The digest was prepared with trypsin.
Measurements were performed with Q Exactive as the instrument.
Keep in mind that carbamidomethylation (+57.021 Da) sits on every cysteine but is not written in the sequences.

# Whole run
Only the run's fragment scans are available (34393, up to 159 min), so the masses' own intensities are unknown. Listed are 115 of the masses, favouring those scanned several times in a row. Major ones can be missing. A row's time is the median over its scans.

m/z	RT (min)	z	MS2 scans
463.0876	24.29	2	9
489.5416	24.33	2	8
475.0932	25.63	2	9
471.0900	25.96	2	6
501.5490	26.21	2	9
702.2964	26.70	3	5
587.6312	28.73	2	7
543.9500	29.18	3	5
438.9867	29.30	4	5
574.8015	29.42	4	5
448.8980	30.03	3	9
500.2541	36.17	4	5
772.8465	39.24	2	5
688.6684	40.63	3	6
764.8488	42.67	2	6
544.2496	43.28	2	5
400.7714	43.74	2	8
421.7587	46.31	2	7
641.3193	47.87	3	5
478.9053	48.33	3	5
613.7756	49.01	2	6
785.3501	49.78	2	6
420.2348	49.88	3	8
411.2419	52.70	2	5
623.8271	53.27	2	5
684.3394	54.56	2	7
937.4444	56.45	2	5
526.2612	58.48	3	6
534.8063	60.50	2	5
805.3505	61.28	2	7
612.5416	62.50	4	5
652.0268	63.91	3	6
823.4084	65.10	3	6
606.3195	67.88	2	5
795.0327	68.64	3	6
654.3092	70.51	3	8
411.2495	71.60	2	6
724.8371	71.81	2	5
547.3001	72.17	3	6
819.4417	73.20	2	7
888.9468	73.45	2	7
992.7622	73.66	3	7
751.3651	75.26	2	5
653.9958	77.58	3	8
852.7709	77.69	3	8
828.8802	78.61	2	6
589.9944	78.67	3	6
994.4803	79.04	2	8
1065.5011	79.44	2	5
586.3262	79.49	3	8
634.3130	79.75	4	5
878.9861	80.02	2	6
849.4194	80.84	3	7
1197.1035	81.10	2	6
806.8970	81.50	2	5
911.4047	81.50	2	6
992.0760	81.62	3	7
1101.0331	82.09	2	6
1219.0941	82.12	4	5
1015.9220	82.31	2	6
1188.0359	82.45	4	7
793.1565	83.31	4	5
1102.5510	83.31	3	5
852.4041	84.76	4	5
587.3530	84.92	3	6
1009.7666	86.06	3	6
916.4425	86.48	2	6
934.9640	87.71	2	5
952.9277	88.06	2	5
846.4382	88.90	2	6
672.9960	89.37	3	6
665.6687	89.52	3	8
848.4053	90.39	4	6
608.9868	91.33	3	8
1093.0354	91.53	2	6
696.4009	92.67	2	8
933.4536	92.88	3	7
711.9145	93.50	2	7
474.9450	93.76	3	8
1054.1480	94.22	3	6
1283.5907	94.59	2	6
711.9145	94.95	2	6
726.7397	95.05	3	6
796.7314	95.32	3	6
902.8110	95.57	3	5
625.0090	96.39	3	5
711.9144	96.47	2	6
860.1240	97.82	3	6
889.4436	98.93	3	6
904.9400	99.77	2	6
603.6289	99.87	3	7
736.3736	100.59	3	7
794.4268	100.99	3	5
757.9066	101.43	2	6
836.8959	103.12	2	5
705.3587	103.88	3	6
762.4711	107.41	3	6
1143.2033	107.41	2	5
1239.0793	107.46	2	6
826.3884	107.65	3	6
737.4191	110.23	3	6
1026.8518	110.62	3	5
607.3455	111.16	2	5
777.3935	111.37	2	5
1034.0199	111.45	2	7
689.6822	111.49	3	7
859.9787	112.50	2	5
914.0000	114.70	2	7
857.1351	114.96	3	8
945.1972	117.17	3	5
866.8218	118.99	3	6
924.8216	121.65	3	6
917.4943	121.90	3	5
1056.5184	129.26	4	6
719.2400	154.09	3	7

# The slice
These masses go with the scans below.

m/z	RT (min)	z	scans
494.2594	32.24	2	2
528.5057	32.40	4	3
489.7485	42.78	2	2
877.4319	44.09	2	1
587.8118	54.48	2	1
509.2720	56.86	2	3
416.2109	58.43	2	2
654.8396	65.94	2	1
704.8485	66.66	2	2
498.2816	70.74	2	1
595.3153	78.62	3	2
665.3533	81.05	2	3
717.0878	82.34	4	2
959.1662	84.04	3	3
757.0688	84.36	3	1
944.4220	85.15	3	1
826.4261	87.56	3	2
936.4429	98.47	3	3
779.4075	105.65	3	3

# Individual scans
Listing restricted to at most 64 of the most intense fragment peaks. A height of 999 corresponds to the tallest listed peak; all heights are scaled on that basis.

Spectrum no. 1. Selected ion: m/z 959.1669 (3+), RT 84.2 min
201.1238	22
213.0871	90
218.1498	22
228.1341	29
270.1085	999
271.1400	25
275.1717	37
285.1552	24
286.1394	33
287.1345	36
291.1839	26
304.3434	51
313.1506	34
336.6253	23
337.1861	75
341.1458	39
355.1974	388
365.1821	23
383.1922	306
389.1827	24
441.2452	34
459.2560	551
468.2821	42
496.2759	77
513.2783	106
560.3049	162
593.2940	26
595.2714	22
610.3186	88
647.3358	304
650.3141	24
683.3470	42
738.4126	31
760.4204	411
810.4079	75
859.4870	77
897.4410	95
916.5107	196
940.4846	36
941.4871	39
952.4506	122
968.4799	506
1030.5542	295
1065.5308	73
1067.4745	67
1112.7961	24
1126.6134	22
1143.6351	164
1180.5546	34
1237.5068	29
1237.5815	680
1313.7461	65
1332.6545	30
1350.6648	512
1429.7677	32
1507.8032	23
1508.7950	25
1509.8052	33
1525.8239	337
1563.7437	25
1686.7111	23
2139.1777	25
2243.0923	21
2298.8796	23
Candidate sequences:
1) AVDARPAESAPGDIPDGLLNGVLSTPSGAK	0.99
Assigned peaks: 201.1238 -> y2-NH3, 213.0871 -> internal-PD, 218.1498 -> y2, 228.1341 -> internal-LN, 270.1085 -> internal-PGD, 271.1400 -> internal-NGV, 275.1717 -> y3, 285.1552 -> internal-LNG, 286.1394 -> b3, 313.1506 -> internal-SAPG, 341.1458 -> internal-APGD, 383.1922 -> internal-PGDI, 441.2452 -> y5-H2O, 459.2560 -> y5, 496.2759 -> internal-PDGLL, 513.2783 -> b5, 560.3049 -> y6, 595.2714 -> internal-PGDIPD, 610.3186 -> internal-PDGLLN, 647.3358 -> y7, 760.4204 -> y8, 810.4079 -> b8, 859.4870 -> y9, 897.4410 -> b9, 916.5107 -> y10, 940.4846 -> a10, 941.4871 -> a10 13C, 968.4799 -> b10, 1030.5542 -> y11, 1065.5308 -> b11, 1126.6134 -> y12-NH3, 1143.6351 -> y12, 1237.5815 -> b13, 1313.7461 -> y14, 1332.6545 -> b14-H2O, 1350.6648 -> b14, 1507.8032 -> y16-H2O, 1508.7950 -> y16-NH3, 1509.8052 -> y16-NH3 13C, 1525.8239 -> y16

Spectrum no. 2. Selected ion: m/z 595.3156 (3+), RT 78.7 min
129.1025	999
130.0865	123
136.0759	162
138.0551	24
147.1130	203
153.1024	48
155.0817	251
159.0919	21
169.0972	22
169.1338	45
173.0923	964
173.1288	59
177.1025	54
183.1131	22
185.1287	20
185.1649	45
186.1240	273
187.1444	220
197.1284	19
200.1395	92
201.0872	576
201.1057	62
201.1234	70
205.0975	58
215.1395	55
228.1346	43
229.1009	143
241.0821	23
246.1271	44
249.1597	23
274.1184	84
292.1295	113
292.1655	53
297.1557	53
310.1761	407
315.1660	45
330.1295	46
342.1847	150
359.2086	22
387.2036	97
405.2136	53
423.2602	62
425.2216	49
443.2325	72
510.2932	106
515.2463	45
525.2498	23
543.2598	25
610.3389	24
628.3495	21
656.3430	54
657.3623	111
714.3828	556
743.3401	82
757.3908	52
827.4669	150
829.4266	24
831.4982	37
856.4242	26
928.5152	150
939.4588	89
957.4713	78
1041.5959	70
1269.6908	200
Candidate sequences:
1) AEEGKPMLTIGFSIYK	0.99
Assigned peaks: 129.1025 -> y1-H2O, 130.0865 -> y1-NH3, 136.0759 -> imm(Y), 147.1130 -> y1, 173.0923 -> a2, 173.1288 -> internal-SI-CO, 177.1025 -> internal-GF-CO, 183.1131 -> internal-SI-H2O, 186.1240 -> internal-GK, 187.1444 -> internal-LT-CO, 197.1284 -> internal-LT-H2O, 201.0872 -> b2, 201.1057 -> internal-PM-CO, 201.1234 -> internal-SI, 205.0975 -> internal-GF, 215.1395 -> internal-LT, 229.1009 -> internal-PM, 274.1184 -> internal-GFS-H2O, 292.1295 -> internal-GFS, 292.1655 -> y2-H2O, 297.1557 -> internal-EGK-H2O, 310.1761 -> y2, 315.1660 -> internal-EGK, 330.1295 -> b3, 342.1847 -> internal-PML, 405.2136 -> internal-IGFS, 423.2602 -> y3, 443.2325 -> internal-PMLT, 510.2932 -> y4, 515.2463 -> b5, 657.3623 -> y5, 714.3828 -> y6, 743.3401 -> b7, 827.4669 -> y7, 856.4242 -> b8, 928.5152 -> y8, 939.4588 -> b9-H2O, 957.4713 -> b9, 1041.5959 -> y9, 1269.6908 -> y11

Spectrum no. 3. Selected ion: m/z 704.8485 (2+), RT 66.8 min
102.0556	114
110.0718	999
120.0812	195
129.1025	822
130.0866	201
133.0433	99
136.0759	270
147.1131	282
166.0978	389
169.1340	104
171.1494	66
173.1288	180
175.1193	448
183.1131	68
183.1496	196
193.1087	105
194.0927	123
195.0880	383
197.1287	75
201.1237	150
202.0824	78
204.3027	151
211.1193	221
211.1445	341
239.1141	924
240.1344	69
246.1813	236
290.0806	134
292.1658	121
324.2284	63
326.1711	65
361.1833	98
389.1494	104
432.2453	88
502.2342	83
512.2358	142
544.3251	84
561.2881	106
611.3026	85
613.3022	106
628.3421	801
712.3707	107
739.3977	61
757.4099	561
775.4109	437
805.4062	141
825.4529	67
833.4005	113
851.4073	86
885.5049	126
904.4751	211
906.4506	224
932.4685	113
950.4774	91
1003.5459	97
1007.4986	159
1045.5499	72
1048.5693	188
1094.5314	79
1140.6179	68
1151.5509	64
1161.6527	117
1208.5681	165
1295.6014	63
Candidate sequences:
1) LSGGSTMFPGIADR	0.99
Assigned peaks: 120.0812 -> imm(F), 173.1288 -> a2, 175.1193 -> y1, 183.1131 -> b2-H2O, 201.1237 -> b2, 202.0824 -> internal-SGG, 240.1344 -> b3-H2O, 361.1833 -> y3, 628.3421 -> y6, 775.4109 -> y7, 906.4506 -> y8, 1007.4986 -> y9, 1094.5314 -> y10, 1151.5509 -> y11, 1208.5681 -> y12, 1295.6014 -> y13

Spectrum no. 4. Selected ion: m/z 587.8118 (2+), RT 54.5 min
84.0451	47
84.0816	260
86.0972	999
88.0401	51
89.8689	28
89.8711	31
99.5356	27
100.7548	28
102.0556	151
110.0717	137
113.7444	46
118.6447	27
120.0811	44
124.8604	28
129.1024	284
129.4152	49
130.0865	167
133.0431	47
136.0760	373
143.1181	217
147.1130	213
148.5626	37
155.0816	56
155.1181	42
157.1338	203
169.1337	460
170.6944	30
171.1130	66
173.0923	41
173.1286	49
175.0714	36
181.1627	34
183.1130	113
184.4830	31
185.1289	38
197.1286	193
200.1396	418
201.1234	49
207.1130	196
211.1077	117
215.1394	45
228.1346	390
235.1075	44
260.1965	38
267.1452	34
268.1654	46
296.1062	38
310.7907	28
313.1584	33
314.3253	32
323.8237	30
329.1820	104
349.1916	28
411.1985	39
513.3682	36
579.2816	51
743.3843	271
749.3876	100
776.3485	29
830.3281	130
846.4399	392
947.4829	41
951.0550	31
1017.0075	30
Candidate sequences:
1) NLTPGITEMAK	0.99
Assigned peaks: 84.0451 -> imm(E-H2O), 84.0816 -> imm(K-NH3), 86.0972 -> imm(L/I), 102.0556 -> imm(E), 129.1024 -> y1-H2O, 130.0865 -> y1-NH3, 143.1181 -> internal-GI-CO, 147.1130 -> y1, 155.0816 -> internal-PG, 171.1130 -> internal-GI, 197.1286 -> internal-LT-H2O, 200.1396 -> a2, 201.1234 -> y2-NH3, 211.1077 -> b2-NH3, 215.1394 -> internal-LT, 228.1346 -> b2, 268.1654 -> internal-PGI, 329.1820 -> b3, 349.1916 -> y3, 579.2816 -> y5, 749.3876 -> y7, 846.4399 -> y8, 947.4829 -> y9

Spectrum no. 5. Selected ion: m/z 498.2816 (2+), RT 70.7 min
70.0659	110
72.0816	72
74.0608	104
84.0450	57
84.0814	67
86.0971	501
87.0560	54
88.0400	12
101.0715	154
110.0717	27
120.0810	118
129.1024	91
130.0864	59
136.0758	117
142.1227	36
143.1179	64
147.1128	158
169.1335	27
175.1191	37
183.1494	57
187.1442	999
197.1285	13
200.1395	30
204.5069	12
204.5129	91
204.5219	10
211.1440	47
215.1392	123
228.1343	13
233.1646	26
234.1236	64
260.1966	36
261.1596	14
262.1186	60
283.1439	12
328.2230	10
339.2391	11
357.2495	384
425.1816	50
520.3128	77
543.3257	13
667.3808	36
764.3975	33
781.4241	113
Candidate sequences:
1) TLNFYPLK	0.99
Assigned peaks: 70.0659 -> imm(P), 74.0608 -> a1, 84.0814 -> imm(K-NH3), 86.0971 -> imm(L/I), 87.0560 -> imm(N), 120.0810 -> imm(F), 129.1024 -> y1-H2O, 130.0864 -> y1-NH3, 136.0758 -> imm(Y), 147.1128 -> y1, 183.1494 -> internal-PL-CO, 187.1442 -> a2, 197.1285 -> b2-H2O, 200.1395 -> internal-LN-CO, 211.1440 -> internal-PL, 215.1392 -> b2, 228.1343 -> internal-LN, 234.1236 -> internal-NF-CO, 260.1966 -> y2, 262.1186 -> internal-NF, 339.2391 -> y3-H2O, 357.2495 -> y3, 425.1816 -> internal-NFY, 520.3128 -> y4, 667.3808 -> y5, 764.3975 -> y6-NH3, 781.4241 -> y6

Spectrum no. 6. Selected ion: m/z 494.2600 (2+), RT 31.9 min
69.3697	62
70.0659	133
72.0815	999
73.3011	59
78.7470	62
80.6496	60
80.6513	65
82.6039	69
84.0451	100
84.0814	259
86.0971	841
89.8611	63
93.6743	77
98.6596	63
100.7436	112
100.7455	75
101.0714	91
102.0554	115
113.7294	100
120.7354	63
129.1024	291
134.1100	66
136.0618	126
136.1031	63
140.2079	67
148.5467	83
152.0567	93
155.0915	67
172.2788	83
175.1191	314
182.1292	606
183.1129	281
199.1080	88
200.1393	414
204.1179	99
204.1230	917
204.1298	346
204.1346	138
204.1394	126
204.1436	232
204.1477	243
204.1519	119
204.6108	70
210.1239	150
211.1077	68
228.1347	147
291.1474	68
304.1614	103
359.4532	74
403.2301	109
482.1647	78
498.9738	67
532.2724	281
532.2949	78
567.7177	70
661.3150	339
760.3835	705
Candidate sequences:
1) QVVEEVER	0.95
Assigned peaks: 72.0815 -> imm(V), 84.0451 -> imm(E-H2O), 101.0714 -> a1, 102.0554 -> imm(E), 175.1191 -> y1, 200.1393 -> a2, 210.1239 -> b2-H2O, 211.1077 -> b2-NH3, 228.1347 -> b2, 304.1614 -> y2, 403.2301 -> y3, 532.2724 -> y4, 661.3150 -> y5, 760.3835 -> y6

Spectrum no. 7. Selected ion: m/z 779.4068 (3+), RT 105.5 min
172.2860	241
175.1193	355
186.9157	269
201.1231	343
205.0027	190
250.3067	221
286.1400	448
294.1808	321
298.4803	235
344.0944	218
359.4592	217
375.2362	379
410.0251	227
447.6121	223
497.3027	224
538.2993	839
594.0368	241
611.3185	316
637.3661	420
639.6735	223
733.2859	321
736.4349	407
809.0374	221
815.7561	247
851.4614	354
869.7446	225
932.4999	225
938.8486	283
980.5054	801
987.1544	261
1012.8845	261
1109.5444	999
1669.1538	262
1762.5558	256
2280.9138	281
Candidate sequences:
1) VGEVTPPVAYTIEEDVVYSIR	0.90
Assigned peaks: 175.1193 -> y1, 201.1231 -> internal-VT, 286.1400 -> b3, 294.1808 -> internal-PPV, 375.2362 -> y3, 538.2993 -> y4, 637.3661 -> y5, 736.4349 -> y6, 851.4614 -> y7, 980.5054 -> y8, 1109.5444 -> y9

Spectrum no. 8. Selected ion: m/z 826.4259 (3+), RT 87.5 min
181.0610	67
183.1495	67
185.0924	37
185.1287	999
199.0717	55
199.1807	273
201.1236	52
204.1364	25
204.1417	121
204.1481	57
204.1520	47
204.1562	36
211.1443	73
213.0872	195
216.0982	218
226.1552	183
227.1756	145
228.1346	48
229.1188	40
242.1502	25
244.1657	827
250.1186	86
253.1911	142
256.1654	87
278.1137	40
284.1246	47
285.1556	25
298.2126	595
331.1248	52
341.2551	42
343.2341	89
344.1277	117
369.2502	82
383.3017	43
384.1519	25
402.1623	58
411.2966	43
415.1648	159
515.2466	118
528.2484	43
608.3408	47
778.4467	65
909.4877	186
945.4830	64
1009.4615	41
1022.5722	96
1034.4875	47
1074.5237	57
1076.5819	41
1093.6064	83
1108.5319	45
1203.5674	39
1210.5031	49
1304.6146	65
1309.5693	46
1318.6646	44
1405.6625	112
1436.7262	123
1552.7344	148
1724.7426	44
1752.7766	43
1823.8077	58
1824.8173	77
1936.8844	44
Candidate sequences:
1) ALLLADTNIFTTEEGMREEVPK	0.99
Assigned peaks: 185.1287 -> b2, 199.1807 -> internal-LL-CO, 201.1236 -> internal-EV-CO, 216.0982 -> internal-TN, 226.1552 -> y2-H2O, 227.1756 -> internal-LL, 228.1346 -> internal-NI, 229.1188 -> internal-EV, 244.1657 -> y2, 298.2126 -> b3, 331.1248 -> internal-DTN, 343.2341 -> y3, 383.3017 -> a4, 402.1623 -> internal-ADTN, 411.2966 -> b4, 945.4830 -> y8, 1074.5237 -> y9, 1203.5674 -> y10, 1304.6146 -> y11, 1405.6625 -> y12, 1552.7344 -> y13

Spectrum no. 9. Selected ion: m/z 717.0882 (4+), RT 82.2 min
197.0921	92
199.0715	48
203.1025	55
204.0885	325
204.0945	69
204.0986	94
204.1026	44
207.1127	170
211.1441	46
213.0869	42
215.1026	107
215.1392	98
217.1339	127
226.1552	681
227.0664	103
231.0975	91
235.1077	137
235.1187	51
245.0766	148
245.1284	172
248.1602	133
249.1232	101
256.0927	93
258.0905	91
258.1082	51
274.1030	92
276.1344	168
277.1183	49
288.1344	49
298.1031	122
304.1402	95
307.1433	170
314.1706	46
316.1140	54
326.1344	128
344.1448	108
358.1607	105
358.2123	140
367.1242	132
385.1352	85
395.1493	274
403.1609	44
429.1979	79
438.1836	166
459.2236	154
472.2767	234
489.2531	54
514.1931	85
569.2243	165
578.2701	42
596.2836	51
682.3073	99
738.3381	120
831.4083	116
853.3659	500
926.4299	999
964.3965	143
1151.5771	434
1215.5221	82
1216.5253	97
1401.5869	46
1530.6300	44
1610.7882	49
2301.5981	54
Candidate sequences:
1) ALEDASFQPCHPFVDPKPFIMMCK	0.90
Assigned peaks: 256.0927 -> internal-DAS-H2O, 274.1030 -> internal-DAS, 298.1031 -> internal-EDA-H2O, 307.1433 -> y2, 314.1706 -> b3, 316.1140 -> internal-EDA, 358.1607 -> internal-LED, 358.2123 -> internal-PFI, 395.1493 -> internal-PCH, 429.1979 -> b4, 438.1836 -> y3, 459.2236 -> internal-PFVD, 489.2531 -> internal-PFIM, 569.2243 -> y4, 682.3073 -> y5, 738.3381 -> internal-PCHPFV, 926.4299 -> y7, 1151.5771 -> y9

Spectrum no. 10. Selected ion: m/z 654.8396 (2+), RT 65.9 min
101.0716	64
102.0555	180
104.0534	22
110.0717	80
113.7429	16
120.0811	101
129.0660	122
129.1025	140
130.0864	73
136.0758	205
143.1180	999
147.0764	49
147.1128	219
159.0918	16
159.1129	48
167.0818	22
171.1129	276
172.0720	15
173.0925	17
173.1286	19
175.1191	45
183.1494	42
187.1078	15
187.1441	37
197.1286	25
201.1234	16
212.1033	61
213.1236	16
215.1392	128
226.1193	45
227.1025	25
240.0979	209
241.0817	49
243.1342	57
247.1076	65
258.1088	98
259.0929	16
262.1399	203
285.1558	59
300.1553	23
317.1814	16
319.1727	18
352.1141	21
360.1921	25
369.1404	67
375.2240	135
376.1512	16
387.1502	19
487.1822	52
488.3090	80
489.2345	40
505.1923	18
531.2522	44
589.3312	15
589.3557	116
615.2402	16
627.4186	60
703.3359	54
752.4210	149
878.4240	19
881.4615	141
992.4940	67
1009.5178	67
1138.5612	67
Candidate sequences:
1) GIEQEYTLLDK	0.99
Assigned peaks: 101.0716 -> imm(Q), 102.0555 -> imm(E), 129.1025 -> y1-H2O, 130.0864 -> y1-NH3, 136.0758 -> imm(Y), 143.1180 -> a2, 147.1128 -> y1, 171.1129 -> b2, 187.1441 -> internal-TL-CO, 197.1286 -> internal-TL-H2O, 215.1392 -> internal-TL, 240.0979 -> internal-EQ-H2O, 243.1342 -> internal-IE, 258.1088 -> internal-EQ, 262.1399 -> y2, 300.1553 -> b3, 369.1404 -> internal-EQE-H2O, 375.2240 -> y3, 387.1502 -> internal-EQE, 488.3090 -> y4, 589.3557 -> y5, 752.4210 -> y6, 881.4615 -> y7, 992.4940 -> y8-NH3, 1009.5178 -> y8, 1138.5612 -> y9

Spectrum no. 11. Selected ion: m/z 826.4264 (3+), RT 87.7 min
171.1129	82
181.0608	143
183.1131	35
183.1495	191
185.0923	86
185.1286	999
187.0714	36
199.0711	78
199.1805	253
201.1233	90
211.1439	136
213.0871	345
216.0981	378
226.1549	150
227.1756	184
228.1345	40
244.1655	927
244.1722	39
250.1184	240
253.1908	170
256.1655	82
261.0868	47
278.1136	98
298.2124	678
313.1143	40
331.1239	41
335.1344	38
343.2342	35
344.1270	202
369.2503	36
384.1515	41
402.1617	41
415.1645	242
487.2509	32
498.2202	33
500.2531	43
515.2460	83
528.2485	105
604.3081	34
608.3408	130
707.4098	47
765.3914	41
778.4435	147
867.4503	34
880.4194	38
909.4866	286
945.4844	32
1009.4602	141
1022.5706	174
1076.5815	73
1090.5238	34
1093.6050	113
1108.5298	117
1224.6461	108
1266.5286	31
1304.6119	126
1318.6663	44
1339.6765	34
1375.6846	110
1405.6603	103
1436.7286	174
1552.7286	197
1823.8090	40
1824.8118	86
The same precursor as scan 8 and at about the same time. Shared peaks include that scan's b2, b3, y2, y3, y8, y11, y12 and y13.
Candidate sequences:
1) ALLLADTNIFTTEEGMREEVPK	0.90
Assigned peaks: 185.1286 -> b2, 226.1549 -> y2-H2O, 244.1655 -> y2, 298.2124 -> b3, 313.1143 -> internal-DTN-H2O, 331.1239 -> internal-DTN, 343.2342 -> y3, 402.1617 -> internal-ADTN, 945.4844 -> y8, 1090.5238 -> y19++, 1304.6119 -> y11, 1405.6603 -> y12, 1552.7286 -> y13

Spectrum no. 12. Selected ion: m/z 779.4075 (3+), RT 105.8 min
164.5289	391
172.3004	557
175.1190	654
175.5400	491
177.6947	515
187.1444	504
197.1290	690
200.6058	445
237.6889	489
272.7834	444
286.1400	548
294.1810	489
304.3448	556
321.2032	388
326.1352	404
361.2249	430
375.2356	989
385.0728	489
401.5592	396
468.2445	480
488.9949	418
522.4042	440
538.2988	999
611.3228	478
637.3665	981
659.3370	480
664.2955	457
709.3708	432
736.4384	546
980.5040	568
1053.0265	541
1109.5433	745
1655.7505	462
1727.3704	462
The same precursor as scan 7 and at about the same time. The peaks in common include scan 7's b3, y1, y3, y4, y5, y6, y8 and y9.
Candidate sequences:
1) VGEVTPPVAYTIEEDVVYSIR	0.90
Assigned peaks: 175.1190 -> y1, 286.1400 -> b3, 294.1810 -> internal-PPV, 375.2356 -> y3, 468.2445 -> b5-H2O, 538.2988 -> y4, 637.3665 -> y5, 736.4384 -> y6, 980.5040 -> y8, 1109.5433 -> y9

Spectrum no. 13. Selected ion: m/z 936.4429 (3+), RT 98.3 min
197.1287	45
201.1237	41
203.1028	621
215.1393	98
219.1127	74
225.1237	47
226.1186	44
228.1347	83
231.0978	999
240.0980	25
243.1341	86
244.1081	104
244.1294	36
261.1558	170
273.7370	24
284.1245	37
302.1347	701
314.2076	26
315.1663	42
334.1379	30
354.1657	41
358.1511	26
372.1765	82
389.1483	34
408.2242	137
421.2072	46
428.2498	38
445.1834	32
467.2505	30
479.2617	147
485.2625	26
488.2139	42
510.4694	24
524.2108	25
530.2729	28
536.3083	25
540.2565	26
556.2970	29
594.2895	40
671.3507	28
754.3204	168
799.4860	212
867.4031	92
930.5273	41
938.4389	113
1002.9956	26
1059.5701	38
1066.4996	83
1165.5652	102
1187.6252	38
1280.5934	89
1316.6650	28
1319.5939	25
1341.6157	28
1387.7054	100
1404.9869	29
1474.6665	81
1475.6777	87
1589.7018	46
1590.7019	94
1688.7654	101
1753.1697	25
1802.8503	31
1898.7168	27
Candidate sequences:
1) TEAFGWNSIIVDGHDVQALCDAFNK	0.99
Assigned peaks: 201.1237 -> internal-SI, 203.1028 -> a2, 219.1127 -> internal-AF, 228.1347 -> internal-VQ, 231.0978 -> b2, 244.1081 -> internal-GW, 244.1294 -> y2-NH3, 261.1558 -> y2, 284.1245 -> b3-H2O, 302.1347 -> b3, 314.2076 -> internal-SII, 315.1663 -> internal-NSI, 334.1379 -> internal-DAF, 358.1511 -> internal-GWN, 389.1483 -> internal-LCD, 408.2242 -> y3, 428.2498 -> internal-NSII, 445.1834 -> internal-GWNS, 479.2617 -> y4, 488.2139 -> b5-H2O, 594.2895 -> y5, 754.3204 -> y6, 867.4031 -> y7, 938.4389 -> y8, 1066.4996 -> y9, 1165.5652 -> y10, 1280.5934 -> y11, 1474.6665 -> y13, 1475.6777 -> y13 13C, 1589.7018 -> y14, 1688.7654 -> y15

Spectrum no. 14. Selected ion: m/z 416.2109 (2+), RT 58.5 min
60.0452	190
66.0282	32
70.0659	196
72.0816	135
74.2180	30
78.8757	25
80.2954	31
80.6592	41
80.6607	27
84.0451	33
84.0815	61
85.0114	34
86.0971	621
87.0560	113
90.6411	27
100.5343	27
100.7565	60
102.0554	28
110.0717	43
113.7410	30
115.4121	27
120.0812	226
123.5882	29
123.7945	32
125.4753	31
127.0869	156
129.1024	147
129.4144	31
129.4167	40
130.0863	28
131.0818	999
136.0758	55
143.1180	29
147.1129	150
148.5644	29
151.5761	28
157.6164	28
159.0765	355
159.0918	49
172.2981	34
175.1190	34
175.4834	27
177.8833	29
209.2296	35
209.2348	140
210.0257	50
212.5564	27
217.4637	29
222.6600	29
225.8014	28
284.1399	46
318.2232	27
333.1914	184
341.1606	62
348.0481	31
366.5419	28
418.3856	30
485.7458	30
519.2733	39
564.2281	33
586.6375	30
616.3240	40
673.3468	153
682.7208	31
Candidate sequences:
1) SAGPWWK	0.98
Assigned peaks: 60.0452 -> a1, 70.0659 -> imm(P), 84.0815 -> imm(K-NH3), 129.1024 -> y1-H2O, 130.0863 -> y1-NH3, 131.0818 -> a2, 147.1129 -> y1, 159.0765 -> b2, 159.0918 -> imm(W), 284.1399 -> internal-PW, 333.1914 -> y2, 341.1606 -> internal-GPW, 519.2733 -> y3, 616.3240 -> y4, 673.3468 -> y5

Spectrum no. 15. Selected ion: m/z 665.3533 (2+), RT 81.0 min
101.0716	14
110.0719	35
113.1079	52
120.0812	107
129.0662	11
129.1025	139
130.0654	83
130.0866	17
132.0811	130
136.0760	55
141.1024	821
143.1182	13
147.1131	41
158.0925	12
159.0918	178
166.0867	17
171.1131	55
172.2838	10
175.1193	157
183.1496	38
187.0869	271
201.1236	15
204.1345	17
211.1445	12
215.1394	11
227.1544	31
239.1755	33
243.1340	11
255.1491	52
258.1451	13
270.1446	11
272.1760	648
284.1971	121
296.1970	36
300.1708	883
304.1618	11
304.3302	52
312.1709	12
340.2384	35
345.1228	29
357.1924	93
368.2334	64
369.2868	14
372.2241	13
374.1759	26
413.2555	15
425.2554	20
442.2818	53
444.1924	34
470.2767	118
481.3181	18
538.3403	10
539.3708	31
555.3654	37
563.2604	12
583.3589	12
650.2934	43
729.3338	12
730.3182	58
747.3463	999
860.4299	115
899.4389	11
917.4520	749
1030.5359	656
Candidate sequences:
1) LWIGLPSCVER	0.99
Assigned peaks: 143.1182 -> internal-IG-CO, 158.0925 -> y1-NH3, 159.0918 -> imm(W), 171.1131 -> internal-IG, 175.1193 -> y1, 183.1496 -> internal-LP-CO, 211.1445 -> internal-LP, 272.1760 -> a2, 284.1971 -> internal-IGL, 300.1708 -> b2, 304.1618 -> y2, 345.1228 -> internal-PSC, 357.1924 -> internal-WIG, 374.1759 -> y6++, 413.2555 -> b3, 442.2818 -> a4, 444.1924 -> internal-PSCV, 470.2767 -> b4, 555.3654 -> a5, 563.2604 -> y4, 583.3589 -> b5, 650.2934 -> y5, 729.3338 -> y6-H2O, 730.3182 -> y6-NH3, 747.3463 -> y6, 860.4299 -> y7, 899.4389 -> y8-H2O, 917.4520 -> y8, 1030.5359 -> y9

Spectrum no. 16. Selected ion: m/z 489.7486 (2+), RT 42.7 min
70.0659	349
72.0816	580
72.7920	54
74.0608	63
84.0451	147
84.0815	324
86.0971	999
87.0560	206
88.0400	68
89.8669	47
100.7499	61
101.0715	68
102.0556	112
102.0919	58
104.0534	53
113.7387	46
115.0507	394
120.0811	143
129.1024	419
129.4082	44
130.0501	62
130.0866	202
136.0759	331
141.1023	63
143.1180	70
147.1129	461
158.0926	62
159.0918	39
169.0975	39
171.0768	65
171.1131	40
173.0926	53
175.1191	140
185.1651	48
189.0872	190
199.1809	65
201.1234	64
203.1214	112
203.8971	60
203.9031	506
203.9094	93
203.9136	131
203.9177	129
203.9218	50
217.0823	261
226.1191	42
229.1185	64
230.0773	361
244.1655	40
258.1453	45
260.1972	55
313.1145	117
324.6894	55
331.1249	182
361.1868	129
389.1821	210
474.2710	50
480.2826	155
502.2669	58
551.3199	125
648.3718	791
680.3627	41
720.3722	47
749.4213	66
Candidate sequences:
1) GGDTPAGYLK	0.99
Assigned peaks: 70.0659 -> imm(P), 74.0608 -> imm(T), 84.0815 -> imm(K-NH3), 86.0971 -> imm(L/I), 87.0560 -> a2, 88.0400 -> imm(D), 115.0507 -> b2, 129.1024 -> y1-H2O, 130.0866 -> y1-NH3, 136.0759 -> imm(Y), 141.1023 -> internal-PA-CO, 147.1129 -> y1, 169.0975 -> internal-PA, 189.0872 -> internal-DT-CO, 217.0823 -> internal-DT, 226.1191 -> internal-PAG, 230.0773 -> b3, 260.1972 -> y2, 313.1145 -> b4-H2O, 324.6894 -> y6++, 331.1249 -> b4, 389.1821 -> internal-PAGY, 480.2826 -> y4, 502.2669 -> internal-PAGYL, 551.3199 -> y5, 648.3718 -> y6, 749.4213 -> y7

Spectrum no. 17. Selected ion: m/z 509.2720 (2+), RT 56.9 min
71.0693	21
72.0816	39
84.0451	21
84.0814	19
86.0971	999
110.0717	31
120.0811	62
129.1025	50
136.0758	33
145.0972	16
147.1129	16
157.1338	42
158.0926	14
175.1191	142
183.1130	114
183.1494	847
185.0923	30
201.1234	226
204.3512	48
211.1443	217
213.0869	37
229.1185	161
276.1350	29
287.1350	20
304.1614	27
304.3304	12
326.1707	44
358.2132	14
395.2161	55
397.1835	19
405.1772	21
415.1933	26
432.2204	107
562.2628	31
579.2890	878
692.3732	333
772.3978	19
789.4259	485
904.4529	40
Candidate sequences:
1) IDPIFQER	0.99
Assigned peaks: 84.0451 -> imm(E-H2O), 86.0971 -> imm(L/I), 120.0811 -> imm(F), 158.0926 -> y1-NH3, 175.1191 -> y1, 183.1494 -> internal-PI-CO, 185.0923 -> internal-DP-CO, 201.1234 -> a2, 211.1443 -> internal-PI, 213.0869 -> internal-DP, 229.1185 -> b2, 276.1350 -> internal-FQ, 287.1350 -> y2-NH3, 304.1614 -> y2, 326.1707 -> b3, 358.2132 -> internal-PIF, 395.2161 -> y6++, 405.1772 -> internal-FQE, 415.1933 -> y3-NH3, 432.2204 -> y3, 562.2628 -> y4-NH3, 579.2890 -> y4, 692.3732 -> y5, 772.3978 -> y6-NH3, 789.4259 -> y6, 904.4529 -> y7

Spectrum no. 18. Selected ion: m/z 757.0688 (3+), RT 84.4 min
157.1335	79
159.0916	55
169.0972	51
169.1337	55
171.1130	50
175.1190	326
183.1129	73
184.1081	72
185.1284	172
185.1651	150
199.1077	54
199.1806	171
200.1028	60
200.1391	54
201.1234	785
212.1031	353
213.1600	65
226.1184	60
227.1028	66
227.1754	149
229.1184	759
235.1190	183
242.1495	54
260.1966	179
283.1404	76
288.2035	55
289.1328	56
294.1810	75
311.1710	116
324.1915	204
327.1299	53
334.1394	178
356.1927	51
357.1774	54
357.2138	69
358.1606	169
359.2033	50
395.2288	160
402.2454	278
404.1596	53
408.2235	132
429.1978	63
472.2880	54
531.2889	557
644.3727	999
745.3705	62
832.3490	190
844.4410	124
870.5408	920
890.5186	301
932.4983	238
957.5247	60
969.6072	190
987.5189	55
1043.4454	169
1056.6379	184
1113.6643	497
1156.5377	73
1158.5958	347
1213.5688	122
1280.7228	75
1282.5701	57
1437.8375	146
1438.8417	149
Candidate sequences:
1) VEEACKDPNLGSVILLENLR	0.99
Assigned peaks: 171.1130 -> internal-LG, 175.1190 -> y1, 184.1081 -> internal-PN-CO, 185.1651 -> internal-VI-CO, 199.1806 -> internal-IL-CO, 201.1234 -> a2, 212.1031 -> internal-PN, 213.1600 -> internal-VI, 227.1754 -> internal-IL, 229.1184 -> b2, 288.2035 -> y2, 289.1328 -> internal-CK, 327.1299 -> internal-DPN, 357.1774 -> internal-LEN, 357.2138 -> internal-LGSV, 358.1606 -> b3, 402.2454 -> y3, 404.1596 -> internal-CKD, 429.1978 -> b4, 531.2889 -> y4, 644.3727 -> y5, 832.3490 -> b7, 870.5408 -> y7, 969.6072 -> y8, 1043.4454 -> b9, 1056.6379 -> y9, 1113.6643 -> y10, 1156.5377 -> b10, 1282.5701 -> b12-H2O, 1437.8375 -> y13, 1438.8417 -> y13 13C
Probably mixed in: KLESDTAVIVGFFDKDDEIK (3+), giving 260.1966 -> y2, 745.3705 -> b7, 844.4410 -> b8, 957.5247 -> b9, 1213.5688 -> y10

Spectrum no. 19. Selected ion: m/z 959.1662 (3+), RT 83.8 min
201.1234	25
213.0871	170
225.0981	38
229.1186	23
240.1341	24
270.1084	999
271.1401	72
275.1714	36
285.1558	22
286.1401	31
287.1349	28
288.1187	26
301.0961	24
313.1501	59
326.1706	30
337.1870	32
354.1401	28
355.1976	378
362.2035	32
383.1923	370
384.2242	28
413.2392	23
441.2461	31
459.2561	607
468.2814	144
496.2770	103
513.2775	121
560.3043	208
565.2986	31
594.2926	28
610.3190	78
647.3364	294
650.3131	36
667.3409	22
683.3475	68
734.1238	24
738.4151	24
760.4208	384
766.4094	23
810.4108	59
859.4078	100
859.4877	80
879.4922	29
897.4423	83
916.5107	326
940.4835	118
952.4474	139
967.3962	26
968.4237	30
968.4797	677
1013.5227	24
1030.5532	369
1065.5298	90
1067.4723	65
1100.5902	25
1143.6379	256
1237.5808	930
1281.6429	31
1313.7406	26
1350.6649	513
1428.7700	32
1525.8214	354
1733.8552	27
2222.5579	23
The same precursor as scan 1 and at about the same time. Shared peaks include scan 1's y7, y8, y9, y10, y11, y12, y14 and y16.
Candidate sequences:
1) AVDARPAESAPGDIPDGLLNGVLSTPSGAK	0.99
Assigned peaks: 201.1234 -> y2-NH3, 213.0871 -> internal-PD, 229.1186 -> internal-DI, 270.1084 -> internal-PGD, 271.1401 -> internal-NGV, 275.1714 -> y3, 285.1558 -> internal-LNG, 286.1401 -> b3, 288.1187 -> internal-AES, 313.1501 -> internal-SAPG, 326.1706 -> internal-DIP, 362.2035 -> y4, 383.1923 -> internal-PGDI, 384.2242 -> internal-LNGV, 441.2461 -> y5-H2O, 459.2561 -> y5, 496.2770 -> internal-PDGLL, 513.2775 -> b5, 560.3043 -> y6, 610.3190 -> internal-PDGLLN, 647.3364 -> y7, 760.4208 -> y8, 810.4108 -> b8, 859.4877 -> y9, 897.4423 -> b9, 916.5107 -> y10, 940.4835 -> a10, 968.4797 -> b10, 1013.5227 -> y11-NH3, 1030.5532 -> y11, 1065.5298 -> b11, 1143.6379 -> y12, 1237.5808 -> b13, 1313.7406 -> y14, 1350.6649 -> b14, 1428.7700 -> y15, 1525.8214 -> y16

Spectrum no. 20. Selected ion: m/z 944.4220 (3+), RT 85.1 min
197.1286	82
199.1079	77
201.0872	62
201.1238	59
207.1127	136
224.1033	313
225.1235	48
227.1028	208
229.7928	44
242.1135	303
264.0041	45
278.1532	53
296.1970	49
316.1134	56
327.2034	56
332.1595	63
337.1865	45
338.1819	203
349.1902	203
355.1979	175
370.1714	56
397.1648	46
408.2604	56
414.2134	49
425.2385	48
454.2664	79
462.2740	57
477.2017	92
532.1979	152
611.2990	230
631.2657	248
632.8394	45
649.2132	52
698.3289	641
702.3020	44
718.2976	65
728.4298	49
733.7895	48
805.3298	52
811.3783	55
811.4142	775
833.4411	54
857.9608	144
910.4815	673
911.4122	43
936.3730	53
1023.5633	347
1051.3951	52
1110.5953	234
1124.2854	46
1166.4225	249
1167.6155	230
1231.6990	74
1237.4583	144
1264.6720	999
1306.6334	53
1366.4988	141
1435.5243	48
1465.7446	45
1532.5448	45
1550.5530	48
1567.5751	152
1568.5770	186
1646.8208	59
Candidate sequences:
1) SFCHVSSMDDAESNPGSLVLSCLYR	0.99
Assigned peaks: 201.0872 -> internal-AE, 201.1238 -> internal-SL, 207.1127 -> a2, 224.1033 -> internal-PGS-H2O, 242.1135 -> internal-PGS, 316.1134 -> internal-DAE, 338.1819 -> y2, 355.1979 -> internal-PGSL, 397.1648 -> internal-CHV, 454.2664 -> internal-PGSLV, 532.1979 -> b4, 611.2990 -> y4, 631.2657 -> b5, 632.8394 -> y11++, 698.3289 -> y5, 718.2976 -> b6, 805.3298 -> b7, 811.4142 -> y6, 910.4815 -> y7, 936.3730 -> b8, 1023.5633 -> y8, 1051.3951 -> b9, 1110.5953 -> y9, 1166.4225 -> b10, 1167.6155 -> y10, 1237.4583 -> b11, 1264.6720 -> y11, 1366.4988 -> b12, 1435.5243 -> b13-H2O, 1465.7446 -> y13, 1550.5530 -> b14-NH3, 1567.5751 -> b14, 1568.5770 -> b14 13C

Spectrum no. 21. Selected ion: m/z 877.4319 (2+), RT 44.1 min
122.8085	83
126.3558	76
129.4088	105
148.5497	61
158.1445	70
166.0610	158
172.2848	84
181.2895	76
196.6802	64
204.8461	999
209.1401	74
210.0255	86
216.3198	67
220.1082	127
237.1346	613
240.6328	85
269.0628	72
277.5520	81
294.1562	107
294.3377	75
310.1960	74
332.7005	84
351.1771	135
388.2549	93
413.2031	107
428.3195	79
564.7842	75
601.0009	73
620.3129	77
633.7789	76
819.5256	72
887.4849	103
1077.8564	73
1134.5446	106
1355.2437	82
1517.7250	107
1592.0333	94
Candidate sequences:
1) VHGGPTASCSPSLDLQK	0.90
Assigned peaks: 209.1401 -> a2, 237.1346 -> b2, 294.1562 -> b3, 351.1771 -> b4, 388.2549 -> y3, 413.2031 -> internal-PSLD, 620.3129 -> b7, 887.4849 -> y8, 1134.5446 -> y10, 1517.7250 -> y15

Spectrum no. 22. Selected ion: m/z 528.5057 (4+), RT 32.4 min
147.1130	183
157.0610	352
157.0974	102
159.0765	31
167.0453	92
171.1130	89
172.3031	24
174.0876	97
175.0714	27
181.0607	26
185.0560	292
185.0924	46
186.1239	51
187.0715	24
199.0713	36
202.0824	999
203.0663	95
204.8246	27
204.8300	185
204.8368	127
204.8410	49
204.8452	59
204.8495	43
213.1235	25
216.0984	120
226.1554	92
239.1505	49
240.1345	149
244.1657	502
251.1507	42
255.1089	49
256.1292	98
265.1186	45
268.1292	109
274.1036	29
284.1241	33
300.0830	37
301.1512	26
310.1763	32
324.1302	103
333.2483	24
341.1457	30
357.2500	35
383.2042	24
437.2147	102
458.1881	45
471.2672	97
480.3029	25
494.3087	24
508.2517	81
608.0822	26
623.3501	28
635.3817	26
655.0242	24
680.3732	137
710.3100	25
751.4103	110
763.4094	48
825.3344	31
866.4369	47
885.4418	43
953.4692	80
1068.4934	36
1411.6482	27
Candidate sequences:
1) SNVGSQKPSSADSDAGEHLPK	0.99
Assigned peaks: 147.1130 -> y1, 157.0610 -> internal-SS-H2O, 157.0974 -> internal-VG, 159.0765 -> internal-SA, 174.0876 -> a2, 175.0714 -> internal-SS, 185.0560 -> b2-NH3, 185.0924 -> internal-PS, 187.0715 -> internal-AD, 202.0824 -> b2, 203.0663 -> internal-DS, 216.0984 -> internal-SQ, 226.1554 -> y2-H2O, 244.1657 -> y2, 251.1507 -> internal-HL, 274.1036 -> internal-SAD, 284.1241 -> b3-NH3, 301.1512 -> b3, 324.1302 -> internal-GEH, 341.1457 -> b4-NH3, 357.2500 -> y3, 437.2147 -> internal-GEHL, 458.1881 -> internal-PSSAD, 494.3087 -> y4, 623.3501 -> y5, 680.3732 -> y6, 751.4103 -> y7, 866.4369 -> y8, 885.4418 -> b9, 953.4692 -> y9, 1068.4934 -> y10

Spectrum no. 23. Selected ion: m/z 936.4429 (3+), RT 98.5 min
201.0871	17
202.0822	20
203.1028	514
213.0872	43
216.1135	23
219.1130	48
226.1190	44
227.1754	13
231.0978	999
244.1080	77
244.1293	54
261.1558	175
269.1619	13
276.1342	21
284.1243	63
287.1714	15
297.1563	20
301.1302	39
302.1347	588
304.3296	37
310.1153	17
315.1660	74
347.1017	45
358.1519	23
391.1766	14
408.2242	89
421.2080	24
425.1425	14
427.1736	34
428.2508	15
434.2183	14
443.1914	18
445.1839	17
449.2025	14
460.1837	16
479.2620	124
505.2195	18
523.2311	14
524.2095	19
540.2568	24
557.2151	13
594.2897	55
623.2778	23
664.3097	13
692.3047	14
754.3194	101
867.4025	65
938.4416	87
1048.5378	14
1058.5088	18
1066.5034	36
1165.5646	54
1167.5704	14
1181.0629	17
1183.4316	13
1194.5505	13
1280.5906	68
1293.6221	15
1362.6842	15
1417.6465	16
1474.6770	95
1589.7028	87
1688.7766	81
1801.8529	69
Same precursor as scan 13 and at about the same time. Shared peaks include scan 13's y7, y8, y9, y10, y11, y13, y14 and y15.
Candidate sequences:
1) TEAFGWNSIIVDGHDVQALCDAFNK	0.99
Assigned peaks: 201.0871 -> internal-EA, 202.0822 -> internal-NS, 203.1028 -> a2, 213.0872 -> b2-H2O, 216.1135 -> internal-GW-CO, 219.1130 -> internal-AF, 227.1754 -> internal-II, 231.0978 -> b2, 244.1080 -> internal-GW, 244.1293 -> y2-NH3, 261.1558 -> y2, 276.1342 -> internal-AFG, 284.1243 -> b3-H2O, 297.1563 -> internal-NSI-H2O, 301.1302 -> internal-WN, 302.1347 -> b3, 310.1153 -> internal-DGH, 315.1660 -> internal-NSI, 347.1017 -> internal-CDA, 358.1519 -> internal-GWN, 391.1766 -> internal-FGW, 408.2242 -> y3, 421.2080 -> a4, 425.1425 -> internal-DGHD, 428.2508 -> internal-NSII, 445.1839 -> internal-GWNS, 449.2025 -> b4, 460.1837 -> internal-ALCD, 479.2620 -> y4, 505.2195 -> internal-FGWN, 594.2897 -> y5, 664.3097 -> a6, 692.3047 -> b6, 754.3194 -> y6, 867.4025 -> y7, 938.4416 -> y8, 1058.5088 -> y19++, 1066.5034 -> y9, 1165.5646 -> y10, 1280.5906 -> y11, 1417.6465 -> y12, 1474.6770 -> y13, 1589.7028 -> y14, 1688.7766 -> y15, 1801.8529 -> y16

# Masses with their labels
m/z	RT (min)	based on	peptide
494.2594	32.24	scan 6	QVVEEVER
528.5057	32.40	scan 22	SNVGSQKPSSADSDAGEHLPK
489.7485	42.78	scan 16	GGDTPAGYLK
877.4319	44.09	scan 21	VHGGPTASCSPSLDLQK
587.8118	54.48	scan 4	NLTPGITEMAK
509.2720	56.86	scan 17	IDPIFQER
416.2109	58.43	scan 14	SAGPWWK
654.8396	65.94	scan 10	GIEQEYTLLDK
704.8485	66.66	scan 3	LSGGSTMFPGIADR
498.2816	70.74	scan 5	TLNFYPLK
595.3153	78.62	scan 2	AEEGKPMLTIGFSIYK
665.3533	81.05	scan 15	LWIGLPSCVER
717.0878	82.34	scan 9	ALEDASFQPCHPFVDPKPFIMMCK
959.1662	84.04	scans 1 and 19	AVDARPAESAPGDIPDGLLNGVLSTPSGAK
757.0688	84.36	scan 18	VEEACKDPNLGSVILLENLR
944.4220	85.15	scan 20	SFCHVSSMDDAESNPGSLVLSCLYR
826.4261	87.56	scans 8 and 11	ALLLADTNIFTTEEGMREEVPK
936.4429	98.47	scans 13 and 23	TEAFGWNSIIVDGHDVQALCDAFNK
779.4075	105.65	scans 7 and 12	VGEVTPPVAYTIEEDVVYSIR